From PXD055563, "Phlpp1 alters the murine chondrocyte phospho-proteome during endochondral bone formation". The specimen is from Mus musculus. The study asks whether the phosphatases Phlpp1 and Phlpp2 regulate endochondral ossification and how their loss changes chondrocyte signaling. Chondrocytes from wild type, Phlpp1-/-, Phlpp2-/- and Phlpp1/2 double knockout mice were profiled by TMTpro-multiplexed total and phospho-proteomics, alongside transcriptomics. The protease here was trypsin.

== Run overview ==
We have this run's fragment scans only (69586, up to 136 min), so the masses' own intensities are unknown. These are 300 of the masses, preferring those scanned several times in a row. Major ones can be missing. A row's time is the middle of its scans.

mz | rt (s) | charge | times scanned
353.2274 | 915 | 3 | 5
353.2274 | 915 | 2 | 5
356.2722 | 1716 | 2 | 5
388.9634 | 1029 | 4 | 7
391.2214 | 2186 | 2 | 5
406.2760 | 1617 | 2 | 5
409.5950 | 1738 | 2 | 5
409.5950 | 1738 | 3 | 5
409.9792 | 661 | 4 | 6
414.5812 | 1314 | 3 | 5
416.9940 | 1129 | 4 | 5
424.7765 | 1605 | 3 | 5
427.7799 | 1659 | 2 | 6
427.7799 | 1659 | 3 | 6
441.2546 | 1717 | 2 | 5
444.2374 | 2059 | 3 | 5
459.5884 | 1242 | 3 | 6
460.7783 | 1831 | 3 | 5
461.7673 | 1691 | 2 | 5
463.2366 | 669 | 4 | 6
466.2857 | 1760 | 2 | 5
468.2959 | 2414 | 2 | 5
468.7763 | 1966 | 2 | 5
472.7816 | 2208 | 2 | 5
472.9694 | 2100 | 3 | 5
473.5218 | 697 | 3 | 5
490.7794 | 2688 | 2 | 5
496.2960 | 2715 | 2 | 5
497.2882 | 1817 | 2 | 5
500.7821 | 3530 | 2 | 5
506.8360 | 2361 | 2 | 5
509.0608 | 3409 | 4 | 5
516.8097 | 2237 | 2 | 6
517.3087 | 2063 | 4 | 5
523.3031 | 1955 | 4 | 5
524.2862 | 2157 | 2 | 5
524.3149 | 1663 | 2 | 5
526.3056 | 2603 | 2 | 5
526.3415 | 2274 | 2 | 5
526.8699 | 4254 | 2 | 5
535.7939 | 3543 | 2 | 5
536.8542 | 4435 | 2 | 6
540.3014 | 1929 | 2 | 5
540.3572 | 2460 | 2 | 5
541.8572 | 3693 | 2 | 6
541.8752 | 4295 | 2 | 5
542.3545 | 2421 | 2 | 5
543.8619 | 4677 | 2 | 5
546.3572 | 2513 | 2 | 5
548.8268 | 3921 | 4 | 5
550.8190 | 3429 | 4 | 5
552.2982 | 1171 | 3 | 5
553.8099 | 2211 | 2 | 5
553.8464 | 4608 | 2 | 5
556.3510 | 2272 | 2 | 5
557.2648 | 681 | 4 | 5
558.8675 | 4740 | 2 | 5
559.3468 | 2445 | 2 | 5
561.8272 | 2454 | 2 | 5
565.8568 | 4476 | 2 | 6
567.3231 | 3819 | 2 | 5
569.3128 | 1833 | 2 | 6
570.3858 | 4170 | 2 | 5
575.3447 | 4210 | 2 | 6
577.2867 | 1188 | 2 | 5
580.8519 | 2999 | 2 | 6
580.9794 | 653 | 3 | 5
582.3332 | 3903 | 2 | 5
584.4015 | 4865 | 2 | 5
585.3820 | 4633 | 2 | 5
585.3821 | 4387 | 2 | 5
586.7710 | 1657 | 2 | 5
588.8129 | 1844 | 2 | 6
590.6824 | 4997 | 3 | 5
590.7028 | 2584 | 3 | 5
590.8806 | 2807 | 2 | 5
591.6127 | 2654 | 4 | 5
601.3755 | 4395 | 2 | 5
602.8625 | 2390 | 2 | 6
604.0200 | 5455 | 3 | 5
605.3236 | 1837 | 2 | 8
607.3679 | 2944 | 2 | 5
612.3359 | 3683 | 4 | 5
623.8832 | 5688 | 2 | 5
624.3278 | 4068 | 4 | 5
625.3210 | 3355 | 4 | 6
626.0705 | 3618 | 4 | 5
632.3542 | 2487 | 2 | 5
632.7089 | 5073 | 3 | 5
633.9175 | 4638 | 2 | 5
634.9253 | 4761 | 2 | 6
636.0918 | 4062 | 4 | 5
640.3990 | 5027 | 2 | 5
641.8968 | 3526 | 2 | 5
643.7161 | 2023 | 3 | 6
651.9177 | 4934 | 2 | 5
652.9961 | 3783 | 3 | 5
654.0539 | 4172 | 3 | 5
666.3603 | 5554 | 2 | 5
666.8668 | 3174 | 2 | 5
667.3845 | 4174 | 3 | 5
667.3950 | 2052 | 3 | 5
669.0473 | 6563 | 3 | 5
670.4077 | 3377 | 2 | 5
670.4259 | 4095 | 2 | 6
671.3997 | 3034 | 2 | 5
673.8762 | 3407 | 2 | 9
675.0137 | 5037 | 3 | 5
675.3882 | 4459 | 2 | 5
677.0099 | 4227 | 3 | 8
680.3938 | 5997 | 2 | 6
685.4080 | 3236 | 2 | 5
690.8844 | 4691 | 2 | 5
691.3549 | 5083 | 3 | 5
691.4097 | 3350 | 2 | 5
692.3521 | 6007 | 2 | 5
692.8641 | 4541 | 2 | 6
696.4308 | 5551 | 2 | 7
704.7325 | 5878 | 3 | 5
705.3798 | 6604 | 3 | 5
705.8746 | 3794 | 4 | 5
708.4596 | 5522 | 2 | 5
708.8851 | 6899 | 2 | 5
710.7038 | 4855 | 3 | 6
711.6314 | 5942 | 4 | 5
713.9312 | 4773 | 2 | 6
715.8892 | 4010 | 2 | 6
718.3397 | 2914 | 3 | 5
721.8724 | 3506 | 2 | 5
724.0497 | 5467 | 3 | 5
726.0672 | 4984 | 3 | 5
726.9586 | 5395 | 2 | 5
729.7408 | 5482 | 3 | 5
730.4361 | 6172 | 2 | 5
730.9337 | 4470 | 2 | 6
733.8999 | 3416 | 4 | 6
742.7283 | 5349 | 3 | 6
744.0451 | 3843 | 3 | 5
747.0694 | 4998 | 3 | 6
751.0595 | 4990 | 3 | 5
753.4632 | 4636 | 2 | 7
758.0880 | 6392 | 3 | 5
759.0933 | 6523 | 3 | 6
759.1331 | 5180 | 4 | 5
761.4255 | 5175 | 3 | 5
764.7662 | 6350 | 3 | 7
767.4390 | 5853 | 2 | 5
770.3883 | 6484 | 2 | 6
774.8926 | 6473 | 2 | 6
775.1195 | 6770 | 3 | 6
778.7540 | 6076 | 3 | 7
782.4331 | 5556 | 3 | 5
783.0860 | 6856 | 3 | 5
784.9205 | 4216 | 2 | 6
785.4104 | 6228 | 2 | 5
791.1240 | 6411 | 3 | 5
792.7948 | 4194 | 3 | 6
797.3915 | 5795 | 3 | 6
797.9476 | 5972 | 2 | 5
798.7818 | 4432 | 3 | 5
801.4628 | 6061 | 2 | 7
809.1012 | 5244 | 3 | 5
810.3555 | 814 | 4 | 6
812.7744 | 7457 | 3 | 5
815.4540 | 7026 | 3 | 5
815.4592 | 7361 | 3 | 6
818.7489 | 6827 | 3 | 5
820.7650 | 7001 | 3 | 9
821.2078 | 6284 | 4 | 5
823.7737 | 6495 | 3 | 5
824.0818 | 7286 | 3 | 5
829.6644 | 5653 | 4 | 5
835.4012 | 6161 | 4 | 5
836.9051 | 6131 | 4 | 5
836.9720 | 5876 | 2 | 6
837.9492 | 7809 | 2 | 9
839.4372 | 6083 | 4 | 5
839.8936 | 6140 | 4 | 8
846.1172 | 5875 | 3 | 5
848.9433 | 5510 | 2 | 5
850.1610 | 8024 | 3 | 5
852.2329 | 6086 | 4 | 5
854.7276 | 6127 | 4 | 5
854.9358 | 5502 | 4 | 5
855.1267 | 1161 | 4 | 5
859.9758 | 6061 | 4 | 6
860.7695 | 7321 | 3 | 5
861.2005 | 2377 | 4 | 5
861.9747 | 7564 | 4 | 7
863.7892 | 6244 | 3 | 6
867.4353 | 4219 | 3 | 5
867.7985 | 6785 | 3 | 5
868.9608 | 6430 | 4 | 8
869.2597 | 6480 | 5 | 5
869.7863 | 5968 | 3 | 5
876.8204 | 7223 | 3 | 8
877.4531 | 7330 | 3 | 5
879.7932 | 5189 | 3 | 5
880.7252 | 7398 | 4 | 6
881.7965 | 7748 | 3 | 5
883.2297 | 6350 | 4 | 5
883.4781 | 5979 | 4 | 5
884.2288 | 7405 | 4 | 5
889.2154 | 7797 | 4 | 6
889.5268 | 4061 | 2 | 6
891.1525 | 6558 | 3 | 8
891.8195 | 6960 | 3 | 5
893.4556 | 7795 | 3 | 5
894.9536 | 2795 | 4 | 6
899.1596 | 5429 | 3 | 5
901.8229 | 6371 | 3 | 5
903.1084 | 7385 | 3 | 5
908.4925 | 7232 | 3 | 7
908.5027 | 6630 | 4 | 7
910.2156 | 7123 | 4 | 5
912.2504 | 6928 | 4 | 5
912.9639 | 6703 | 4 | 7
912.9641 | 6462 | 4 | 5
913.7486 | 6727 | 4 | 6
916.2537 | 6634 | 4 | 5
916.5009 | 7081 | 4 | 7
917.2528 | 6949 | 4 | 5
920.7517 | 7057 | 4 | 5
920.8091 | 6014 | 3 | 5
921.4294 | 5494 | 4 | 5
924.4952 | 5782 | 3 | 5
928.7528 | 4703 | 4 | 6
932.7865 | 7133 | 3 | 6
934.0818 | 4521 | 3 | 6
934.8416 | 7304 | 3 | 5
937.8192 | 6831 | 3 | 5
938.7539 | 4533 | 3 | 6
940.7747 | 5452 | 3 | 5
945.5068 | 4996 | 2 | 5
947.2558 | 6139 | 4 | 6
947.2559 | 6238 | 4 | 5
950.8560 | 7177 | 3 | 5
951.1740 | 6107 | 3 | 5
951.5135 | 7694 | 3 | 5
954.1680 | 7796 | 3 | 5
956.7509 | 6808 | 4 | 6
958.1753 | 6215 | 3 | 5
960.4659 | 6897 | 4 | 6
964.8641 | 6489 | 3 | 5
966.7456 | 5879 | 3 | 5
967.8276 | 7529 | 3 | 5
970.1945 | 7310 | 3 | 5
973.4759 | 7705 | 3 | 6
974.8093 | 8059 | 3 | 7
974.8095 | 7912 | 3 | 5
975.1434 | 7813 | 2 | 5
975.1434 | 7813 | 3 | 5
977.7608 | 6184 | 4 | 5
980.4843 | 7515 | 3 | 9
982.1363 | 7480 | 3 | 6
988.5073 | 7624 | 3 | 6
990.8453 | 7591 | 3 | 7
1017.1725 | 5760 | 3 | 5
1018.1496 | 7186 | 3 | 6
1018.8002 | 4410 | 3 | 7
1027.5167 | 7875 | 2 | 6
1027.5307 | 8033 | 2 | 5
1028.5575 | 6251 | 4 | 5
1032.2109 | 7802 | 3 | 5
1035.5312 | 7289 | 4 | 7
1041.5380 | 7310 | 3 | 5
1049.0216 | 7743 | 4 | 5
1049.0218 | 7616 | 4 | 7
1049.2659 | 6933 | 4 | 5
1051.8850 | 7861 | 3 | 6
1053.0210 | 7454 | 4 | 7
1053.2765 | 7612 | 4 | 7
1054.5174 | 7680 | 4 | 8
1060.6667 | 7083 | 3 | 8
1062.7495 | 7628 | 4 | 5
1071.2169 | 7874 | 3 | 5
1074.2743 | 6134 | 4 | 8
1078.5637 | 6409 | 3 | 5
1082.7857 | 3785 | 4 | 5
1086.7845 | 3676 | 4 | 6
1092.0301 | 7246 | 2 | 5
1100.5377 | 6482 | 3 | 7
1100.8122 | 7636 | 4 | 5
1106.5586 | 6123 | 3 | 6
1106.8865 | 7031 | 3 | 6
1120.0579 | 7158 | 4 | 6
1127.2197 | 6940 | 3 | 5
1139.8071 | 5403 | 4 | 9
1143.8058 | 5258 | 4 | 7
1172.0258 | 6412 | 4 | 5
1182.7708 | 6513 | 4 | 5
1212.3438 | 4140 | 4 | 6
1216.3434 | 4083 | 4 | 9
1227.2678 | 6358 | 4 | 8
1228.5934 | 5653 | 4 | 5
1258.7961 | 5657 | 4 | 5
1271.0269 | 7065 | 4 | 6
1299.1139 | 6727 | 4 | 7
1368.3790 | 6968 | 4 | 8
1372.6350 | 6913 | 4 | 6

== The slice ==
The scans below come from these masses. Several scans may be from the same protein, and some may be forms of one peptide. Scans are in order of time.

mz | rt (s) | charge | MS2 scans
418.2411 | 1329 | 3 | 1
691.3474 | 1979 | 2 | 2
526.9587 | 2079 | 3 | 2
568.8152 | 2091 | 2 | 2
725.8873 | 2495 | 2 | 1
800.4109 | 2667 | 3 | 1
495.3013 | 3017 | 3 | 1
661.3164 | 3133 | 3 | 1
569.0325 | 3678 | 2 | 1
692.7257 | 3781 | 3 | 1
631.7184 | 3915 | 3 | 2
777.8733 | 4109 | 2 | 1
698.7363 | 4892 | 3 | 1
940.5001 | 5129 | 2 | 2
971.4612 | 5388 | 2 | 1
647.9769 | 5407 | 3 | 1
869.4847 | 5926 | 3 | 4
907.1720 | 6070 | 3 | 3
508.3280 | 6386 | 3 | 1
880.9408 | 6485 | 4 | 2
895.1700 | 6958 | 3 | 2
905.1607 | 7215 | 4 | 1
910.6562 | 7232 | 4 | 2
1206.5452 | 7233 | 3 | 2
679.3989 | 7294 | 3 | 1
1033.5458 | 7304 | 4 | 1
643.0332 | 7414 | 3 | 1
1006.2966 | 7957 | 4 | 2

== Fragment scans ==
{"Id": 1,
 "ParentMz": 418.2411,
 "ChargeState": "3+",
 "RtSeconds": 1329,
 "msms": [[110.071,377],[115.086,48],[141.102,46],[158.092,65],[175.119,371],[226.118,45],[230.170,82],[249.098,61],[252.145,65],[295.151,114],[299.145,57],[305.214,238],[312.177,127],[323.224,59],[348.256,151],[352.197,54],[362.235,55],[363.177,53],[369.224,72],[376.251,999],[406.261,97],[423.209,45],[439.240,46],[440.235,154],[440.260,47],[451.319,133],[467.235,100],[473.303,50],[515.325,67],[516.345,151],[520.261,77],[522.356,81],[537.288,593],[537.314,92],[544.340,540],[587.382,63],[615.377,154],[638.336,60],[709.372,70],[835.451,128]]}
Candidate sequences:
1. [TMTpro]-APAATPQHR	near certain, 99%
Marked peaks:
110.07  immonium H
158.09  y1-NH3
175.12  y1
226.12  internal PQ
295.15  y2-NH3
305.21  tag ion
312.18  y2
348.26  a1
363.18  internal PQH
376.25  b1
423.21  y3-NH3
440.24  y3
473.30  b2
516.35  a3
520.26  y4-NH3
537.29  y4
544.34  b3
587.38  a4
615.38  b4
638.34  y5
709.37  y6

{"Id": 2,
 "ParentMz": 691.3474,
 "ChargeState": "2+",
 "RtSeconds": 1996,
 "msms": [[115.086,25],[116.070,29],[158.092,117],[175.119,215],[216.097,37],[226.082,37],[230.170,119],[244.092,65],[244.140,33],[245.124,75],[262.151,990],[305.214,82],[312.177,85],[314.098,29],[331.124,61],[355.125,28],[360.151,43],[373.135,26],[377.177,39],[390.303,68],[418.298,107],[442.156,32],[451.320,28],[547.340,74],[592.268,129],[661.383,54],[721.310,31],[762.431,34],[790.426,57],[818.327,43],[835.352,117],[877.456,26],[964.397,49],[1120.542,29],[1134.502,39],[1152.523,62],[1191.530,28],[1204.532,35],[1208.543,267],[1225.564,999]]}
Candidate sequences:
1. [TMTpro]-LENESQDSR	near certain, 99%
Marked peaks:
158.09  y1-NH3
175.12  y1
216.10  internal SQ
226.08  internal EN-H2O
244.09  internal EN
244.14  y2-H2O
245.12  y2-NH3
262.15  y2
305.21  tag ion
331.12  internal NES
355.13  internal ENE-H2O
360.15  y3-NH3
373.14  internal ENE
377.18  y3
390.30  a1
418.30  b1
547.34  b2
592.27  y5
661.38  b3
721.31  y6
762.43  a4
790.43  b4
818.33  y7-NH3
835.35  y7
877.46  b5
964.40  y8
1120.54  b7

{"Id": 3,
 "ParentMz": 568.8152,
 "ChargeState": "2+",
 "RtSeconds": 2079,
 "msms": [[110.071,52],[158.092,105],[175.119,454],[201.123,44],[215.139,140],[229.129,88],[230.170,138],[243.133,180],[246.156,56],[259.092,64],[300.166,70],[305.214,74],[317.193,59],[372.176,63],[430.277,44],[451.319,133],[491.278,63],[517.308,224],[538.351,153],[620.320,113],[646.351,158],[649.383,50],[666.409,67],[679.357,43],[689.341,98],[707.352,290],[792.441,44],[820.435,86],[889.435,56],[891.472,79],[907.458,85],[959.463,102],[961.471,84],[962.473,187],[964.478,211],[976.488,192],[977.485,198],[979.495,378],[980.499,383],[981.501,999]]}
Candidate sequences:
1. [TMTpro]-GEESIAAR	near certain, 99%
Marked peaks:
158.09  y1-NH3
175.12  y1
229.13  y2-NH3
246.16  y2
300.17  y3-NH3
305.21  tag ion
317.19  y3
430.28  y4
491.28  b2
517.31  y5
620.32  b3
646.35  y6
679.36  a4
689.34  b4-H2O
707.35  b4
792.44  a5
820.44  b5
891.47  b6

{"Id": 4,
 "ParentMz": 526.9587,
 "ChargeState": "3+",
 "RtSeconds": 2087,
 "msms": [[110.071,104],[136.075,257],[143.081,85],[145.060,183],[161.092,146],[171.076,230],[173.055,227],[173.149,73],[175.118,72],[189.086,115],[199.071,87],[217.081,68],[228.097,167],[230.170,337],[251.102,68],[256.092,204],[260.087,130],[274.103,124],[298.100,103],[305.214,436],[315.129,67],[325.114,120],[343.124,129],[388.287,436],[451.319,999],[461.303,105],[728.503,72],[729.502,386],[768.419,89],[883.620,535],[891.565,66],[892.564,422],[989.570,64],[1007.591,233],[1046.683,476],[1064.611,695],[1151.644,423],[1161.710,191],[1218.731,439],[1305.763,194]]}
Candidate sequences:
1. GDTSGDYK[TMTpro]K[TMTpro]	near certain, 99%
Marked peaks:
136.08  immonium Y
145.06  a2
161.09  internal TS-CO
171.08  internal TS-H2O
173.06  b2
189.09  internal TS
199.07  internal DT-H2O
217.08  internal DT
256.09  b3-H2O
260.09  internal SGD
274.10  b3
305.21  tag ion
343.12  b4-H2O
451.32  y1
768.42  internal GDYK[TMTpro]
883.62  y2
1046.68  y3
1161.71  y4
1218.73  y5
1305.76  y6

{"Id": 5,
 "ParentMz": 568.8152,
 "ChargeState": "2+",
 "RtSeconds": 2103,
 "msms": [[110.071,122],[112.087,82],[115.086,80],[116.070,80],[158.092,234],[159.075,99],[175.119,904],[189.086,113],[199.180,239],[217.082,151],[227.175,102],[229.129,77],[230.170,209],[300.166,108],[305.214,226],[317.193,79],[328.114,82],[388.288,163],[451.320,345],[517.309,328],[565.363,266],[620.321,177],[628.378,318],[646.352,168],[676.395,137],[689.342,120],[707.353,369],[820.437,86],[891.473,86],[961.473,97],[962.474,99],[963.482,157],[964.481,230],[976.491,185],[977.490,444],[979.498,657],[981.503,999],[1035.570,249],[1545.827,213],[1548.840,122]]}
The same precursor as scan 3 and at about the same time. The peaks in common include scan 3's b3, b4, b5, b6, y1, y3, y5 and y6.
Candidate sequences:
1. [TMTpro]-GEESIAAR	near certain, 99%
Marked peaks:
112.09  immonium R-NH3
158.09  y1-NH3
175.12  y1
229.13  y2-NH3
300.17  y3-NH3
305.21  tag ion
317.19  y3
517.31  y5
620.32  b3
646.35  y6
689.34  b4-H2O
707.35  b4
820.44  b5
891.47  b6

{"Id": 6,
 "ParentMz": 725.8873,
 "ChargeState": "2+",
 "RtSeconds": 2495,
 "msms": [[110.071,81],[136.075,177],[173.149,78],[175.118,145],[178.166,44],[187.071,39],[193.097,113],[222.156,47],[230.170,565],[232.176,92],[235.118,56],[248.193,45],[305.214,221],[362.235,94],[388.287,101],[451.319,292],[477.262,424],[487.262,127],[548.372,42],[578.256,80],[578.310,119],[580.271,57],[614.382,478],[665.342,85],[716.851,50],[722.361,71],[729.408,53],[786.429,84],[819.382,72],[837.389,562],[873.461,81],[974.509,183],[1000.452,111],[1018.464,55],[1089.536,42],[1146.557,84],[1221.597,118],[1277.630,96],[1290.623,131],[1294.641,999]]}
Candidate sequences:
1. [TMTpro]-GDTSGDYK[TMTpro]	near certain, 99%
Marked peaks:
136.08  immonium Y
305.21  tag ion
362.24  b1
451.32  y1
477.26  b2
578.31  b3
614.38  y2
665.34  b4
722.36  b5
729.41  y3
786.43  y4
819.38  b6-H2O
837.39  b6
873.46  y5
974.51  y6
1000.45  b7
1089.54  y7

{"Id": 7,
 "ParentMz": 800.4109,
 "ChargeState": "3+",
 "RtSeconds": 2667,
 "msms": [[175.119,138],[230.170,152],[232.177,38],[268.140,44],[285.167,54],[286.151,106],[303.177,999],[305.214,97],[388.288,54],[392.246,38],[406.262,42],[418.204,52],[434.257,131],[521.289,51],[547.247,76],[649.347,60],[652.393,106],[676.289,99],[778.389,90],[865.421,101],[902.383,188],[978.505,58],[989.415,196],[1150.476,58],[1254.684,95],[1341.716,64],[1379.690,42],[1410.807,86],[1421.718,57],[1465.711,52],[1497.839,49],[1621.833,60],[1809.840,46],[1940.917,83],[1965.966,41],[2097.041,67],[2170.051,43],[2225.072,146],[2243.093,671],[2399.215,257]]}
Candidate sequences:
1. [TMTpro]-ESQESLK[TMTpro]SPEEEDQR	near certain, 99%
Marked peaks:
175.12  y1
285.17  y2-H2O
286.15  y2-NH3
303.18  y2
305.21  tag ion
406.26  a1
418.20  y3
434.26  b1
521.29  b2
547.25  y4
649.35  b3
676.29  y5
778.39  b4
865.42  b5
902.38  y7
978.51  b6
989.42  y8
1410.81  b7
1421.72  y9
1497.84  b8
1621.83  y11
1965.97  y14
2097.04  b13
2399.22  precursor

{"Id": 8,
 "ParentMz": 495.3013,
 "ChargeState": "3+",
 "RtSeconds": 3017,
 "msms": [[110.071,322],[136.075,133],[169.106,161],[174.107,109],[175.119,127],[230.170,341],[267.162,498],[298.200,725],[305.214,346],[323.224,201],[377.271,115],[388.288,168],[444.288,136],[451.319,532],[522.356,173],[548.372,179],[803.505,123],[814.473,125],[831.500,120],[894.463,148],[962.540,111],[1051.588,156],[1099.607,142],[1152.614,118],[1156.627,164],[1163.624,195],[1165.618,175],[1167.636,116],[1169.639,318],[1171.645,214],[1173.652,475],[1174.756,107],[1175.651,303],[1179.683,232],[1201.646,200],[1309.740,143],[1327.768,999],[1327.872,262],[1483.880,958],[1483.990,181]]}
Candidate sequences:
1. [TMTpro]-RLQEMAK[TMTpro]	likely, 70%
2. another sequence or form	long shot, 30%
Marked peaks:
305.21  tag ion
451.32  y1
522.36  y2
803.51  a4
814.47  b4-NH3
831.50  b4
962.54  b5

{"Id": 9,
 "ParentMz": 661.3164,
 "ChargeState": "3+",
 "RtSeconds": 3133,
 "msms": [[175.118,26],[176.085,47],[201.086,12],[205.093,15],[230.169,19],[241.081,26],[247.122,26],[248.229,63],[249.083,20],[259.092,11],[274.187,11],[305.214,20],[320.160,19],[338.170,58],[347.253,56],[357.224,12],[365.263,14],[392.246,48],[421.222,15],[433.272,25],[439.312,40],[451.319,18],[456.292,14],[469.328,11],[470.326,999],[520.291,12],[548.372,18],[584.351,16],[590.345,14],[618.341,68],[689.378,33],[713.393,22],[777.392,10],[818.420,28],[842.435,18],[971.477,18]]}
Candidate sequences:
1. [TMTpro]-SPEAEEEEEQVM[Oxidation]VR	very likely, 90%
Marked peaks:
175.12  y1
274.19  y2
305.21  tag ion
357.22  y3-CH4SO
392.25  b1
421.22  y3
456.29  y4-CH4SO
520.29  y4
584.35  y5-CH4SO
590.35  a3
618.34  b3
689.38  b4
713.39  y6-CH4SO
777.39  y6
818.42  b5
842.44  y7-CH4SO
971.48  y8-CH4SO

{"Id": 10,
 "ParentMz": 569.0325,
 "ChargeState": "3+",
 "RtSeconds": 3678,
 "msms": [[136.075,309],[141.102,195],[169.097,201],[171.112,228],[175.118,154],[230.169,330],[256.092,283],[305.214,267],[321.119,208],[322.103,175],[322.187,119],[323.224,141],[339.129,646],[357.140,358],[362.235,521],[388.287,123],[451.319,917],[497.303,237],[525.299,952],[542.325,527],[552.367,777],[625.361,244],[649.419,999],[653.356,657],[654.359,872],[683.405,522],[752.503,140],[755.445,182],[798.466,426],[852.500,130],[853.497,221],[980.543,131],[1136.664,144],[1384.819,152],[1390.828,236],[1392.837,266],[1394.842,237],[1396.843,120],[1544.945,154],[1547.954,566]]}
Candidate sequences:
1. [TMTpro]-GK[TMTpro]LPSYK[TMTpro]	very likely, 85%
2. another sequence or form	long shot, 15%
Marked peaks:
136.08  immonium Y
305.21  tag ion
362.24  b1
451.32  y1
683.41  y3-H2O
798.47  y4

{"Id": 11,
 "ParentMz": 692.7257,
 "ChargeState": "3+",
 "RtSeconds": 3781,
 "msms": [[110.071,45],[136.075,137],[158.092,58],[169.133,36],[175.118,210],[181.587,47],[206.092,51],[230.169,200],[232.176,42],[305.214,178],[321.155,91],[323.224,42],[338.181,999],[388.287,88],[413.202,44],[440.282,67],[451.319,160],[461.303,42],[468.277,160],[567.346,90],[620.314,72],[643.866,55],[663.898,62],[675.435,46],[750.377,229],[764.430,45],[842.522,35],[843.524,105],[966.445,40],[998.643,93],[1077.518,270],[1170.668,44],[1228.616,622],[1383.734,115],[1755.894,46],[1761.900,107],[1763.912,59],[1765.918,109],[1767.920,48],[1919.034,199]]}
Candidate sequences:
1. [TMTpro]-YVK[TMTpro]PTEPVTDYR	near certain, 99%
Marked peaks:
136.08  immonium Y
158.09  y1-NH3
175.12  y1
305.21  tag ion
321.16  y2-NH3
338.18  y2
413.20  internal PVTD
440.28  a1
468.28  b1
567.35  b2
663.90  b6^2
750.38  y6
1077.52  y9

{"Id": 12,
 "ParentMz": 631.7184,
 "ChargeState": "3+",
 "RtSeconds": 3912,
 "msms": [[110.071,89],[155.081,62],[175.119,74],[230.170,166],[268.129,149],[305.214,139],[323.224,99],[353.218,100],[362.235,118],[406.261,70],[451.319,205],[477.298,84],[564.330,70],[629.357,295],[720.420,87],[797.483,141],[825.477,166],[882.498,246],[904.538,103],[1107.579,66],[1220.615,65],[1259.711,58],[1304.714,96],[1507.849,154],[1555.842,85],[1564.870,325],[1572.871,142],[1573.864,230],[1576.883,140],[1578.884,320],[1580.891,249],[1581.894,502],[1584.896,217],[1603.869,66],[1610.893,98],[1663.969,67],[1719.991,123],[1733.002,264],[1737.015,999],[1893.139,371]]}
Candidate sequences:
1. [TMTpro]-TAVSGIRPENLK[TMTpro]	very likely, 90%
Marked peaks:
305.21  tag ion
406.26  b1
451.32  y1
477.30  b2
720.42  b5
904.54  y5
1893.14  precursor

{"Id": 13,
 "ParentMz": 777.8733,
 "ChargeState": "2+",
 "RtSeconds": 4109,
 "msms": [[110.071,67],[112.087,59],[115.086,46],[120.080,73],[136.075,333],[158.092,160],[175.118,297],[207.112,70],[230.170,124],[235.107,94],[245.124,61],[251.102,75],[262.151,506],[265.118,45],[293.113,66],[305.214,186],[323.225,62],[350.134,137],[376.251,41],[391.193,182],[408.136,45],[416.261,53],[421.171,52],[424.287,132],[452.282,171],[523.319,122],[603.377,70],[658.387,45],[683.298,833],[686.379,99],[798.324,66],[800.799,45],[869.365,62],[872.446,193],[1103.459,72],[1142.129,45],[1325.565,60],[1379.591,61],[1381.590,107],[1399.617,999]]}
Candidate sequences:
1. [TMTpro]-FAYADYEESR	near certain, 99%
Marked peaks:
112.09  immonium R-NH3
120.08  immonium F
136.08  immonium Y
158.09  y1-NH3
175.12  y1
207.11  internal AY-CO
235.11  internal AY
245.12  y2-NH3
262.15  y2
265.12  internal YE-CO
293.11  internal YE
305.21  tag ion
350.13  internal YAD
391.19  y3
408.14  internal DYE
421.17  internal AYAD
424.29  a1
452.28  b1
523.32  b2
658.39  a3
683.30  y5
686.38  b3
798.32  y6
869.37  y7
872.45  b5
1103.46  y9

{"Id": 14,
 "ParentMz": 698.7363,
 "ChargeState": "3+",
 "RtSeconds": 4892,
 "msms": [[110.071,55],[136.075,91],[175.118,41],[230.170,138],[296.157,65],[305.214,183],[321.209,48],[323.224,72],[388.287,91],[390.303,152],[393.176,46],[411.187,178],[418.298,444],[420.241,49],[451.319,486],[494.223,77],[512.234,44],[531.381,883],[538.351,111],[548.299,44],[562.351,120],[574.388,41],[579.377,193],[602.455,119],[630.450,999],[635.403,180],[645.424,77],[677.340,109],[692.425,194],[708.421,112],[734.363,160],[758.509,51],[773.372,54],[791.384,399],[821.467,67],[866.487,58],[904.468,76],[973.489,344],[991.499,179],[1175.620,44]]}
Candidate sequences:
1. [TMTpro]-ILVPPTDTSGTEQK[TMTpro]	near certain, 99%
Marked peaks:
305.21  tag ion
390.30  a1
411.19  internal PPTD
418.30  b1
451.32  y1
512.23  internal PPTDT
531.38  b2
562.35  y2-NH3
579.38  y2
602.46  a3
630.45  b3
708.42  y3
866.49  y5

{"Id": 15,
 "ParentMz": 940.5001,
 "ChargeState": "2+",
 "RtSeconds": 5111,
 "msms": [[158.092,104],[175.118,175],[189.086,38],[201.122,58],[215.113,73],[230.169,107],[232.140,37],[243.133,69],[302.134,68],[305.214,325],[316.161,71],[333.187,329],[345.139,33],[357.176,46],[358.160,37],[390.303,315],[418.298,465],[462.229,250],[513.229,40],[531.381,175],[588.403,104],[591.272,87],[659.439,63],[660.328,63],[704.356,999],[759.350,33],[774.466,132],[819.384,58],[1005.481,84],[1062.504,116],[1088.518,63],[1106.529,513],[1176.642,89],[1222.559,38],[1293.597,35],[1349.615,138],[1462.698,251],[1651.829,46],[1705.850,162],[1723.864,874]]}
Candidate sequences:
1. [TMTpro]-ILGADTSVDLEETGR	near certain, 99%
Marked peaks:
158.09  y1-NH3
175.12  y1
189.09  internal TS
215.11  y2-NH3
232.14  y2
243.13  internal LE
302.13  internal SVD
305.21  tag ion
316.16  y3-NH3
333.19  y3
345.14  internal GADT
357.18  internal LGAD
358.16  internal DLE
390.30  a1
418.30  b1
462.23  y4
531.38  b2
588.40  b3
591.27  y5
659.44  b4
704.36  y6
774.47  b5
819.38  y7
1005.48  y9
1088.52  y10-H2O
1106.53  y10
1176.64  b9
1349.62  y13
1462.70  y14

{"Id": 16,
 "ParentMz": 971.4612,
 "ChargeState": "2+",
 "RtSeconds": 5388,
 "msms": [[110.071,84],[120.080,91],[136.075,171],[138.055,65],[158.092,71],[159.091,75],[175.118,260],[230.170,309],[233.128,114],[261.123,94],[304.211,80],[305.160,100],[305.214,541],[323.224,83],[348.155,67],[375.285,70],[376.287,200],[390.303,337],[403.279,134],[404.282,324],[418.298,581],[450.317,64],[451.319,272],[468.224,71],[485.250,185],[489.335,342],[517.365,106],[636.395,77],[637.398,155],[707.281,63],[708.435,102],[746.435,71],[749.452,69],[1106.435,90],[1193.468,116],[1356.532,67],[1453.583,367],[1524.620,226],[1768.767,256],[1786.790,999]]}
Candidate sequences:
1. [TMTpro]-LAPYSGC[Carbamidomethyl]SMGEYFR	near certain, 99%
Marked peaks:
120.08  immonium F
136.08  immonium Y
158.09  y1-NH3
175.12  y1
233.13  internal PY-CO
261.12  internal PY
305.16  y2-NH3
305.21  tag ion
348.16  internal PYS
390.30  a1
418.30  b1
468.22  y3-NH3
485.25  y3
489.34  b2
749.45  b4
1106.44  y9
1193.47  y10
1356.53  y11
1453.58  y12
1524.62  y13

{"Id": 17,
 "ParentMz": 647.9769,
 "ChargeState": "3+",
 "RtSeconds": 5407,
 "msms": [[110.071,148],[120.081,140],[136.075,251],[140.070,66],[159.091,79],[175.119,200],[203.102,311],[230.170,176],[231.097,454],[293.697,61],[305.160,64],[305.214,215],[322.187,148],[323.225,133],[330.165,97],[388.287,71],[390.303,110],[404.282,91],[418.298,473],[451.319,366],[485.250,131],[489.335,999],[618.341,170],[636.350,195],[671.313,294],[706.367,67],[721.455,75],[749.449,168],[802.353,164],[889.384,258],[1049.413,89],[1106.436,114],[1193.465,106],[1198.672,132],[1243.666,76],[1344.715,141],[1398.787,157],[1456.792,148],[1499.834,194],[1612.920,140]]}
The same neutral mass as scan 16, at another charge and at about the same time. Recurring here: that scan's b1, b2, b4, y1, y3, y9 and y10.
Candidate sequences:
1. [TMTpro]-LAPYSGC[Carbamidomethyl]SMGEYFR	near certain, 99%
Marked peaks:
120.08  immonium F
136.08  immonium Y
175.12  y1
305.16  y2-NH3
305.21  tag ion
322.19  y2
390.30  a1
418.30  b1
485.25  y3
489.34  b2
671.31  y5
721.46  a4
749.45  b4
802.35  y6
889.38  y7
1049.41  y8
1106.44  y9
1193.47  y10

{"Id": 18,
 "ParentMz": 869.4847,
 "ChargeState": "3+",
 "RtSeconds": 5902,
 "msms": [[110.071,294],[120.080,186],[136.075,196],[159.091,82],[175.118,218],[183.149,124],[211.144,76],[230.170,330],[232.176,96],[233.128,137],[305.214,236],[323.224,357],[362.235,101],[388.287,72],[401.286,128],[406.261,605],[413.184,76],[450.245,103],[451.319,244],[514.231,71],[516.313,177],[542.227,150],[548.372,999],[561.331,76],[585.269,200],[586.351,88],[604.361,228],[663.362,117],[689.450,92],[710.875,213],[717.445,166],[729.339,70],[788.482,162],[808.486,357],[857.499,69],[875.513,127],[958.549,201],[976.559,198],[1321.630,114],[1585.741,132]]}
Candidate sequences:
1. [TMTpro]-TPTLASTPIPPMSEAPYPK[TMTpro]	near certain, 99%
Marked peaks:
136.08  immonium Y
183.15  internal PI-CO
211.14  internal PI
305.21  tag ion
406.26  b1
413.18  internal PPMS
451.32  y1
542.23  internal PPMSE
548.37  y2
586.35  b3-H2O
604.36  b3
689.45  a4
710.88  y10^2
717.45  b4
788.48  b5
808.49  y4
857.50  b6-H2O
875.51  b6
958.55  b7-H2O
976.56  b7

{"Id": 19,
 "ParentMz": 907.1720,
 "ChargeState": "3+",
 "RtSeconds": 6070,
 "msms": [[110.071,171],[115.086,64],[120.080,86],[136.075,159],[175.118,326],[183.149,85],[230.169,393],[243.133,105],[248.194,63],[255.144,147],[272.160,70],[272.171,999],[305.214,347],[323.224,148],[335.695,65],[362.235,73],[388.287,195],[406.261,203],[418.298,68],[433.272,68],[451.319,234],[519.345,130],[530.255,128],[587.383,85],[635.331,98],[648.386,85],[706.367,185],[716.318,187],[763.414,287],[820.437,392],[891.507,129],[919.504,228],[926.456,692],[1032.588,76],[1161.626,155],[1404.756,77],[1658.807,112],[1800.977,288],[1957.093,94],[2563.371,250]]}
Candidate sequences:
1. [TMTpro]-TLEN[Deamidated]GVLELSK[TMTpro]PLGEEEPR	near certain, 99%
Marked peaks:
175.12  y1
243.13  internal LE
255.14  y2-NH3
272.17  y2
305.21  tag ion
406.26  b1
519.35  b2
530.26  y4
648.39  b3
716.32  y6
763.41  b4
820.44  b5
891.51  a6
919.50  b6
926.46  y8
1032.59  b7
1161.63  b8
1957.09  y15

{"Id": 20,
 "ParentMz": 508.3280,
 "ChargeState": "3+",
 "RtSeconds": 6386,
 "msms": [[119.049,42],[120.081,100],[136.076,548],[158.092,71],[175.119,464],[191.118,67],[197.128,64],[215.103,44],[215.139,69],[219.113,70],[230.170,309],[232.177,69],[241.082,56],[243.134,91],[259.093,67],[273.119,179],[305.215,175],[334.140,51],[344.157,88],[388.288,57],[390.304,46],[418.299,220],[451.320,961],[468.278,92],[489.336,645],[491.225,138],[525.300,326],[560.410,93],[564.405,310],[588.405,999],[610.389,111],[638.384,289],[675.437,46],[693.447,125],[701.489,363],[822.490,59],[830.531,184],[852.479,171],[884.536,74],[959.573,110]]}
Candidate sequences:
1. [TMTpro]-LAVLEEIK[TMTpro]	near certain, 99%
Marked peaks:
215.14  internal LE-CO
241.08  internal EE-H2O
243.13  internal LE
259.09  internal EE
305.22  tag ion
390.30  a1
418.30  b1
451.32  y1
489.34  b2
560.41  a3
564.41  y2
588.41  b3
675.44  y3-H2O
693.45  y3
701.49  b4
822.49  y4
830.53  b5
959.57  b6

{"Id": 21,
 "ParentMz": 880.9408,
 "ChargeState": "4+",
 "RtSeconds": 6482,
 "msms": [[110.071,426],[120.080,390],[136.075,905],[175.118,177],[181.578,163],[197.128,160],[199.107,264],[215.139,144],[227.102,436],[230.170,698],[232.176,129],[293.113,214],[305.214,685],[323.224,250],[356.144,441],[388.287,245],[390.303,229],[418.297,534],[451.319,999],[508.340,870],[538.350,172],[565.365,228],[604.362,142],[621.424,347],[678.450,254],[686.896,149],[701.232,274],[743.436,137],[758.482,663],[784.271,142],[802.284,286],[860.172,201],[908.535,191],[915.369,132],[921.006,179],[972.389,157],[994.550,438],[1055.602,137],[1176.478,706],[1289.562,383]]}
Candidate sequences:
1. MGEDMHTIGFGIYEVPEELTGQTNIHLGK[TMTpro]	very likely, 90%
Marked peaks:
110.07  immonium H
120.08  immonium F
136.08  immonium Y
197.13  internal VP
199.11  internal PE-CO
215.14  internal TI
227.10  internal PE
293.11  internal YE
305.21  tag ion
356.14  internal PEE
451.32  y1
508.34  y2
621.42  y3
686.90  y10^2
701.23  b6
743.44  y11^2
758.48  y4
784.27  b7-H2O
802.28  b7
915.37  b8
921.01  y14^2
972.39  b9
1176.48  b11
1289.56  b12

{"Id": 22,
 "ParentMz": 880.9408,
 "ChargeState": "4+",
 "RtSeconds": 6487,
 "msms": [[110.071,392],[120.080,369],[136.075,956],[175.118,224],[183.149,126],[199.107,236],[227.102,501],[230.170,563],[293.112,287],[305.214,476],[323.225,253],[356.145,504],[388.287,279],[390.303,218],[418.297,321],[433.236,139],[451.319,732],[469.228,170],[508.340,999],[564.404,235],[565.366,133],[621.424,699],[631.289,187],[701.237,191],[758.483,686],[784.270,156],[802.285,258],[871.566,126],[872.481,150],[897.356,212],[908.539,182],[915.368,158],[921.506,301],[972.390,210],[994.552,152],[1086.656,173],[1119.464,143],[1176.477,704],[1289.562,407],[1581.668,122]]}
The same precursor as scan 21 and at about the same time. Shared peaks include scan 21's b8, b9, b11, b12, y1, y2, y3 and y4.
Candidate sequences:
1. MGEDMHTIGFGIYEVPEELTGQTNIHLGK[TMTpro]	near certain, 99%
Marked peaks:
110.07  immonium H
120.08  immonium F
136.08  immonium Y
199.11  internal PE-CO
227.10  internal PE
293.11  internal YE
305.21  tag ion
356.15  internal PEE
451.32  y1
469.23  internal PEEL
508.34  y2
621.42  y3
701.24  b6
758.48  y4
784.27  b7-H2O
802.29  b7
871.57  y5
872.48  y13^2
897.36  b8-H2O
915.37  b8
972.39  b9
1086.66  y7
1119.46  b10
1176.48  b11
1289.56  b12
1581.67  b14

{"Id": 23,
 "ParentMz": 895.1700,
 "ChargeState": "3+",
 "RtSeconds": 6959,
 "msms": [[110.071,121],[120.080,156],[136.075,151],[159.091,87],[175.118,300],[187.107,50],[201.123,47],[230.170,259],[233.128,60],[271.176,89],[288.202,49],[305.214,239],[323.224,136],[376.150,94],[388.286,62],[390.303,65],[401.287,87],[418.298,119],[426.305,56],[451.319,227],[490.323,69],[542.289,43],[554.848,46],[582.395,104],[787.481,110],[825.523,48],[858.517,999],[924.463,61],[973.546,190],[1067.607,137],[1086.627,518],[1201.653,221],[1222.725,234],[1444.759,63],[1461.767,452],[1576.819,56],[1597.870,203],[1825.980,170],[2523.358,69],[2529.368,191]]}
Candidate sequences:
1. [TMTpro]-K[TMTpro]LEENPYDLDAWSILIR	near certain, 98%
Marked peaks:
136.08  immonium Y
159.09  immonium W
175.12  y1
201.12  internal SI
271.18  y2-NH3
288.20  y2
305.21  tag ion
376.15  internal PYD
401.29  y3
490.32  b3^2
554.85  b4^2
787.48  y6
858.52  y7
973.55  y8
1086.63  y9
1201.65  y10
1222.73  b5
1461.77  y12
1597.87  b8
1825.98  b10

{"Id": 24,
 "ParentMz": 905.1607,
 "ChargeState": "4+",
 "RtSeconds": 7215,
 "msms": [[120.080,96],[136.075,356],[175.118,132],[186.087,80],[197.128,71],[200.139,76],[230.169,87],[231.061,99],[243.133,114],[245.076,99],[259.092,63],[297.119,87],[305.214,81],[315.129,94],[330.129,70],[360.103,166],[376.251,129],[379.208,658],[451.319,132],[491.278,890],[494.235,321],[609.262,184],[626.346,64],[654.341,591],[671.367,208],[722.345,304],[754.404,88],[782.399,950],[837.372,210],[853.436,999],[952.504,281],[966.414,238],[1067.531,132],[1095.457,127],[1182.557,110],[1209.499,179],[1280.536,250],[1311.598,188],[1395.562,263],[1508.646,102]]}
Candidate sequences:
1. [TMTpro]-ADYQAVDDEIEANIEEIDANEEDIDDGFR	near certain, 99%
Marked peaks:
120.08  immonium F
136.08  immonium Y
175.12  y1
186.09  internal AN
231.06  internal DD
243.13  internal EI
245.08  internal DE
259.09  internal EE
297.12  internal EAN-H2O
305.21  tag ion
315.13  internal EAN
330.13  internal VDD
360.10  internal DDE
376.25  b1
379.21  y3
491.28  b2
494.24  y4
609.26  y5
626.35  a3
654.34  b3
722.35  y6
754.40  a4
782.40  b4
837.37  y7
853.44  b5
952.50  b6
966.41  y8
1067.53  b7
1095.46  y9
1182.56  b8
1209.50  y10
1280.54  y11
1311.60  b9
1395.56  y12
1508.65  y13

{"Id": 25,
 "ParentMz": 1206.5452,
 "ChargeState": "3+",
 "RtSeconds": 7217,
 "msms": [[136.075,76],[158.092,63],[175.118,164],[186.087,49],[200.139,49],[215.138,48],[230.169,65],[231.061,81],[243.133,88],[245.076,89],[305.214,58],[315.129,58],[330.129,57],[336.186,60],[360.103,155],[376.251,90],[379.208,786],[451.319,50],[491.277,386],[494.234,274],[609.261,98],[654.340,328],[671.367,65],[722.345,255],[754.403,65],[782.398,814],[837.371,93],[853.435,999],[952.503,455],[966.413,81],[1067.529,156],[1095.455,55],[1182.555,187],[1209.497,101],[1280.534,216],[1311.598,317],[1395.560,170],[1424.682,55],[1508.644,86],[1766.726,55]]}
The same neutral mass as scan 24, at another charge and at about the same time. The peaks in common include scan 24's y6, y7, y8, y9, y10, y11, y12 and y13.
Candidate sequences:
1. [TMTpro]-ADYQAVDDEIEANIEEIDANEEDIDDGFR	near certain, 99%
Marked peaks:
136.08  immonium Y
158.09  y1-NH3
175.12  y1
186.09  internal AN
215.14  internal EI-CO
231.06  internal DD
243.13  internal EI
245.08  internal DE
305.21  tag ion
315.13  internal EAN
330.13  internal VDD
360.10  internal DDE
376.25  b1
379.21  y3
491.28  b2
494.23  y4
609.26  y5
654.34  b3
722.35  y6
754.40  a4
782.40  b4
837.37  y7
853.44  b5
952.50  b6
966.41  y8
1067.53  b7
1095.46  y9
1182.56  b8
1209.50  y10
1280.53  y11
1311.60  b9
1395.56  y12
1424.68  b10
1508.64  y13
1766.73  y15

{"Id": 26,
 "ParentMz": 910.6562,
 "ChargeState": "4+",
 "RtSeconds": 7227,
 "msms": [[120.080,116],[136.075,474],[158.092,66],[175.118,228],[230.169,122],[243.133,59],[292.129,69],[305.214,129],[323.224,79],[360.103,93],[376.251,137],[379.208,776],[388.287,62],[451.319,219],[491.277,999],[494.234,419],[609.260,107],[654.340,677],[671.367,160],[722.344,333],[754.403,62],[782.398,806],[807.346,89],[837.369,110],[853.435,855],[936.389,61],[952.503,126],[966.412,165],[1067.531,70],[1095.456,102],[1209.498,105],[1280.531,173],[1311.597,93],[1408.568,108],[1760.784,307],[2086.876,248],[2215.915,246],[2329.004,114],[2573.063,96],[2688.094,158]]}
Relative to scan 25, this peptide measures about 21.98 Da heavier. Recurring here: scan 25's y4, y5, y6, y7, y8, y9, y10 and y11.
Candidate sequences:
1. [TMTpro]-ADYQAVDDEIEANIEEIDANEEDIDDGFR with a sodium ion in place of a proton (+21.982 Da) (unlocalised)	very likely, 90%
Marked peaks:
120.08  immonium F
136.08  immonium Y
158.09  y1-NH3
175.12  y1
243.13  internal EI
292.13  internal YQ
305.21  tag ion
360.10  internal DDE
376.25  b1
379.21  y3
491.28  b2
494.23  y4
609.26  y5
654.34  b3
722.34  y6
754.40  a4
782.40  b4
837.37  y7
853.44  b5
952.50  b6
966.41  y8
1067.53  b7
1095.46  y9
1209.50  y10
1280.53  y11
1311.60  b9
1760.78  b13
2215.92  y19
2329.00  y20
2573.06  y22
2688.09  y23

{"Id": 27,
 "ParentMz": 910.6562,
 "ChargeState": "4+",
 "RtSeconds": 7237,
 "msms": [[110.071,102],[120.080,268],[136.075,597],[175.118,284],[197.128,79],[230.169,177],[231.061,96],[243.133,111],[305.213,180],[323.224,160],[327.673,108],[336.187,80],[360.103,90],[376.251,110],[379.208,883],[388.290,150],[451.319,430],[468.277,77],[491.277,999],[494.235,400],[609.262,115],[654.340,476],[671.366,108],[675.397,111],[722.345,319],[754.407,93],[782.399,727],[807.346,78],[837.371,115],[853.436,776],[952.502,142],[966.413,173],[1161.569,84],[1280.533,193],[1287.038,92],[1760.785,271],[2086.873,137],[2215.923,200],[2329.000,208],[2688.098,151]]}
Same precursor as scan 26 and at about the same time. A modification may sit on another residue here, which would move the fragments between the two sites. Recurring here: that scan's y5, y6, y7, y8, y11, y19, y20 and y23.
Candidate sequences:
1. [TMTpro]-ADYQAVDDEIEANIEEIDANEEDIDDGFR and a sodium ion in place of a proton (+21.982 Da), position not fixed by the fragments	very likely, 90%
Marked peaks:
120.08  immonium F
136.08  immonium Y
175.12  y1
231.06  internal DD
243.13  internal EI
305.21  tag ion
360.10  internal DDE
376.25  b1
379.21  y3
491.28  b2
494.24  y4
609.26  y5
654.34  b3
722.35  y6
754.41  a4
782.40  b4
837.37  y7
853.44  b5
952.50  b6
966.41  y8
1280.53  y11
1287.04  y22^2
2086.87  y18
2215.92  y19
2329.00  y20
2688.10  y23

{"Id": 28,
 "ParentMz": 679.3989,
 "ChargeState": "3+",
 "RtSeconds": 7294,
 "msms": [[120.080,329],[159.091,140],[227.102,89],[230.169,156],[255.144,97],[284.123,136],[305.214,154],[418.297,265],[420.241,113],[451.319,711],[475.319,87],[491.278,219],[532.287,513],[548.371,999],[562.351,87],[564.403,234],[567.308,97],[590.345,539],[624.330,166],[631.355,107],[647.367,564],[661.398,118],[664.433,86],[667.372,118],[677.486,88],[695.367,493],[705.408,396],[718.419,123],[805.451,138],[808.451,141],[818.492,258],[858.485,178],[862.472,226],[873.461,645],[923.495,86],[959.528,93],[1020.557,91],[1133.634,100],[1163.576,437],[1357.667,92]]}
Candidate sequences:
1. [TMTpro]-LGWGSGWDVLIPK[TMTpro]	near certain, 99%
Marked peaks:
159.09  immonium W
305.21  tag ion
418.30  b1
451.32  y1
475.32  b2
548.37  y2
661.40  b3
718.42  b4
805.45  b5
862.47  b6
1163.58  b8

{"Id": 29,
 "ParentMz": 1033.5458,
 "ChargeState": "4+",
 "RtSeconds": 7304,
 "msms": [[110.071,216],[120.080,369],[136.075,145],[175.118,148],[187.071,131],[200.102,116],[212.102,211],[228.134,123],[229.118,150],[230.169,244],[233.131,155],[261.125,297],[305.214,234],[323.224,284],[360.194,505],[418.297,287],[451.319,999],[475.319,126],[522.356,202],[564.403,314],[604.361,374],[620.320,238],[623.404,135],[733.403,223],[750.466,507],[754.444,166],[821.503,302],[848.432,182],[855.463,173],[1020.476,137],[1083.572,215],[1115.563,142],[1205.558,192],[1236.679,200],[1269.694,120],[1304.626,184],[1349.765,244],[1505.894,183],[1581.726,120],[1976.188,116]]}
Candidate sequences:
1. M[Oxidation]LVVLLQANRDPDTAIDDAQVELDAQALFQAGELK[TMTpro]	toss-up, 60%
2. another sequence or form	toss-up, 40%
Marked peaks:
120.08  immonium F
233.13  a2
261.13  b2
305.21  tag ion
360.19  b3
451.32  y1
564.40  y2
750.47  y4
821.50  y5
1269.69  b11

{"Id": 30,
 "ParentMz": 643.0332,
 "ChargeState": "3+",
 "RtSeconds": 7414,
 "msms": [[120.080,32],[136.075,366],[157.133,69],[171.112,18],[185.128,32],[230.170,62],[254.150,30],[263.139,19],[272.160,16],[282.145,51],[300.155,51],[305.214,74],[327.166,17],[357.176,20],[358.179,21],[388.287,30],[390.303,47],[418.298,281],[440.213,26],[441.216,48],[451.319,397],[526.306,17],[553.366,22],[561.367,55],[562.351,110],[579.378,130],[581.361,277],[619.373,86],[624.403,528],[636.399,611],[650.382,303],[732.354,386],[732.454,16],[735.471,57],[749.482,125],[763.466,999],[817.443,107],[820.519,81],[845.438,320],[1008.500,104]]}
Candidate sequences:
1. [TMTpro]-LYC[Trioxidation]IYVAIGQK[TMTpro]	very likely, 90%
Marked peaks:
136.08  immonium Y
157.13  internal AI-CO
171.11  internal VA
185.13  internal AI
263.14  internal YV
305.21  tag ion
390.30  a1
418.30  b1
451.32  y1
553.37  a2
561.37  y2-H2O
562.35  y2-NH3
579.38  y2
581.36  b2
619.37  y3-NH3
636.40  y3
732.35  b3
732.45  y4-NH3
749.48  y4
817.44  a4
820.52  y5
845.44  b4
1008.50  b5

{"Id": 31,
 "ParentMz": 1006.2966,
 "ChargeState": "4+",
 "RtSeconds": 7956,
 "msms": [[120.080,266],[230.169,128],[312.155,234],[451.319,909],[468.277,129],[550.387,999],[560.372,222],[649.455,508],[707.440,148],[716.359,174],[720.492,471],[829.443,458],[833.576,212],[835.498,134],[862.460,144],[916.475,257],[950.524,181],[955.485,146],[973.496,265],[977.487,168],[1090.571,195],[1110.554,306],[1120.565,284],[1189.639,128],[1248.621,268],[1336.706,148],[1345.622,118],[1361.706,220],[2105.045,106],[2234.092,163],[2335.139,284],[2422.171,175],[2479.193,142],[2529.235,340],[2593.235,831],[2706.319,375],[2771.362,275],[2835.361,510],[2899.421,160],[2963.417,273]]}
Candidate sequences:
1. [TMTpro]-YM[Oxidation]TISGFQIEETIDRETSGNLEQLLLAVVK[TMTpro]	near certain, 99%
Marked peaks:
120.08  immonium F
451.32  y1
468.28  b1
550.39  y2
649.46  y3
716.36  b3
720.49  y4
829.44  b4
833.58  y5
916.48  b5
955.49  b6-H2O
973.50  b6
1120.57  b7
1248.62  b8
1361.71  b9
2105.05  b15
2234.09  b16
2335.14  b17
2422.17  b18
2479.19  b19
2593.24  b20
2706.32  b21
2771.36  b22-CH4SO
2835.36  b22
2899.42  b23-CH4SO
2963.42  b23
Probable second peptide in the scan: [TMTpro]-AIAFQDC[Carbamidomethyl]PVDLFFVLDTSESVALR (3+, m/z 1006.52): b3 560.37, b4 707.44, b5 835.50, y8 862.46, b6 950.52, y9 977.49, y10 1090.57, b7 1110.55, y11 1189.64, y12 1336.71, y22 2529.24

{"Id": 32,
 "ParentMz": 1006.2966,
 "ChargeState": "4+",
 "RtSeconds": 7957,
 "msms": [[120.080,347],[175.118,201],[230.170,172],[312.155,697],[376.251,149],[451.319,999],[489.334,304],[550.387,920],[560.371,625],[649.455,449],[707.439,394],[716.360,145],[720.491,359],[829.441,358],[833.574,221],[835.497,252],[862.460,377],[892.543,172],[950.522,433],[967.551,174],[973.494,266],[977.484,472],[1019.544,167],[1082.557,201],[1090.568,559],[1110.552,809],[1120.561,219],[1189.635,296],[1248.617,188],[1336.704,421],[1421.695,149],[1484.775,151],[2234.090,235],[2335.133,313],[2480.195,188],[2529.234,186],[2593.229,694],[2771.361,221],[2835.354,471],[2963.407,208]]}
The same precursor as scan 31 and at about the same time. The peaks in common include scan 31's b20, b22, b23, y1, y2, y3, y4 and y5.
Candidate sequences:
1. [TMTpro]-YM[Oxidation]TISGFQIEETIDRETSGNLEQLLLAVVK[TMTpro]	near certain, 99%
Marked peaks:
120.08  immonium F
451.32  y1
550.39  y2
649.46  y3
716.36  b3
720.49  y4
829.44  b4
833.57  y5
973.49  b6
1120.56  b7
1248.62  b8
2234.09  b16
2335.13  b17
2593.23  b20
2771.36  b22-CH4SO
2835.35  b22
2963.41  b23
Probable second peptide in the scan: [TMTpro]-AIAFQDC[Carbamidomethyl]PVDLFFVLDTSESVALR (3+, m/z 1006.52): y1 175.12, b2 489.33, b3 560.37, b4 707.44, b5 835.50, y8 862.46, b6 950.52, y9 977.48, y10 1090.57, b7 1110.55, y11 1189.64, y12 1336.70, b10 1421.70, y22 2529.23

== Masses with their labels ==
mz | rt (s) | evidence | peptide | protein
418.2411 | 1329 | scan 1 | [TMTpro]-APAATPQHR | Rexo4
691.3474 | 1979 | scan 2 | [TMTpro]-LENESQDSR | Nes
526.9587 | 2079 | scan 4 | GDTSGDYK[TMTpro]K[TMTpro] | Anxa5
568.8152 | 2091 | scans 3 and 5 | [TMTpro]-GEESIAAR | Rexo4
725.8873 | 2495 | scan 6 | [TMTpro]-GDTSGDYK[TMTpro] | Anxa5
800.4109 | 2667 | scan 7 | [TMTpro]-ESQESLK[TMTpro]SPEEEDQR | Nes
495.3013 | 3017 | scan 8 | [TMTpro]-RLQEMAK[TMTpro] (uncertain) | Pop1, if the peptide is right
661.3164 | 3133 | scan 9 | [TMTpro]-SPEAEEEEEQVM[Oxidation]VR | Nes
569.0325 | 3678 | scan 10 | [TMTpro]-GK[TMTpro]LPSYK[TMTpro] | Cstf3
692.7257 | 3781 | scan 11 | [TMTpro]-YVK[TMTpro]PTEPVTDYR | Rexo4
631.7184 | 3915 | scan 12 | [TMTpro]-TAVSGIRPENLK[TMTpro] | Rexo4
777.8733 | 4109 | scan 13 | [TMTpro]-FAYADYEESR | Cstf3
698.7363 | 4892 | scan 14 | [TMTpro]-ILVPPTDTSGTEQK[TMTpro] | Rexo4
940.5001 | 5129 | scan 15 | [TMTpro]-ILGADTSVDLEETGR | Atp5f1a
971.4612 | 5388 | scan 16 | [TMTpro]-LAPYSGC[Carbamidomethyl]SMGEYFR | Atp5f1a
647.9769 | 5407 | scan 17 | [TMTpro]-LAPYSGC[Carbamidomethyl]SMGEYFR | Atp5f1a
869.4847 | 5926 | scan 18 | [TMTpro]-TPTLASTPIPPMSEAPYPK[TMTpro] | Nes
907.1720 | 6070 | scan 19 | [TMTpro]-TLEN[Deamidated]GVLELSK[TMTpro]PLGEEEPR | Nes
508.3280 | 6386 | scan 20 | [TMTpro]-LAVLEEIK[TMTpro] | Pop1
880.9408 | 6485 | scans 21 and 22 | MGEDMHTIGFGIYEVPEELTGQTNIHLGK[TMTpro] | Capn2
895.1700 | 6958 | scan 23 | [TMTpro]-K[TMTpro]LEENPYDLDAWSILIR | Cstf3
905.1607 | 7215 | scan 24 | [TMTpro]-ADYQAVDDEIEANIEEIDANEEDIDDGFR | Capn2
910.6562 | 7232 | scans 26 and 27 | [TMTpro]-ADYQAVDDEIEANIEEIDANEEDIDDGFR and a sodium ion in place of a proton (+21.982 Da), position not fixed by the fragments | Capn2
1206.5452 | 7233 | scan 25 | [TMTpro]-ADYQAVDDEIEANIEEIDANEEDIDDGFR | Capn2
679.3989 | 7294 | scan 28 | [TMTpro]-LGWGSGWDVLIPK[TMTpro] | Pop1
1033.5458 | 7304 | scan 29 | M[Oxidation]LVVLLQANRDPDTAIDDAQVELDAQALFQAGELK[TMTpro] (uncertain) | Anxa5, if the peptide is right
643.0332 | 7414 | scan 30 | [TMTpro]-LYC[Trioxidation]IYVAIGQK[TMTpro] | Atp5f1a
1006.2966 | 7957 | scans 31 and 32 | [TMTpro]-YM[Oxidation]TISGFQIEETIDRETSGNLEQLLLAVVK[TMTpro] | Anxa5

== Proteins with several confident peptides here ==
- Scans 1, 3, 5, 11, 12 and 14: 5 peptides of RNA exonuclease 4 (Rexo4, Q6PAQ4). These scans cover residues 152-165, 267-274, 289-312 and 420-428 of its 432 residues.
- Scans 2, 7, 9, 18 and 19: 5 peptides of Nestin (Nes, Q6P5H2). These scans cover residues 383-401, 597-615, 812-826, 963-976 and 1000-1008 of its 1864 residues.
- Scans 4, 6, 31 and 32: 3 peptides of Annexin A5 (Anxa5, P48036). These scans cover residues 211-240 and 300-308 of its 319 residues. Scan 29 may belong here too.
- Scans 10, 13 and 23: 3 peptides of Cleavage stimulation factor subunit 3 (Cstf3, Q99LI7). These scans cover residues 24-40, 113-119 and 344-353 of its 717 residues.
- Scans 15, 16, 17 and 30: 3 peptides of ATP synthase F(1) complex subunit alpha, mitochondrial (Atp5f1a, Q03265). These scans cover residues 59-73, 242-252 and 288-301 of its 553 residues.
- Scans 20 and 28: 2 peptides of Processing of 1, ribonuclease P/MRP family, (S. cerevisiae) (Pop1, Q8K205). These scans cover residues 337-344 and 642-654 of its 1045 residues. Scan 8 may belong here too.
- Scans 21, 22, 24, 25, 26 and 27: 2 peptides of Calpain-2 catalytic subunit (Capn2, O08529). These scans cover residues 422-450 and 507-535 of its 700 residues.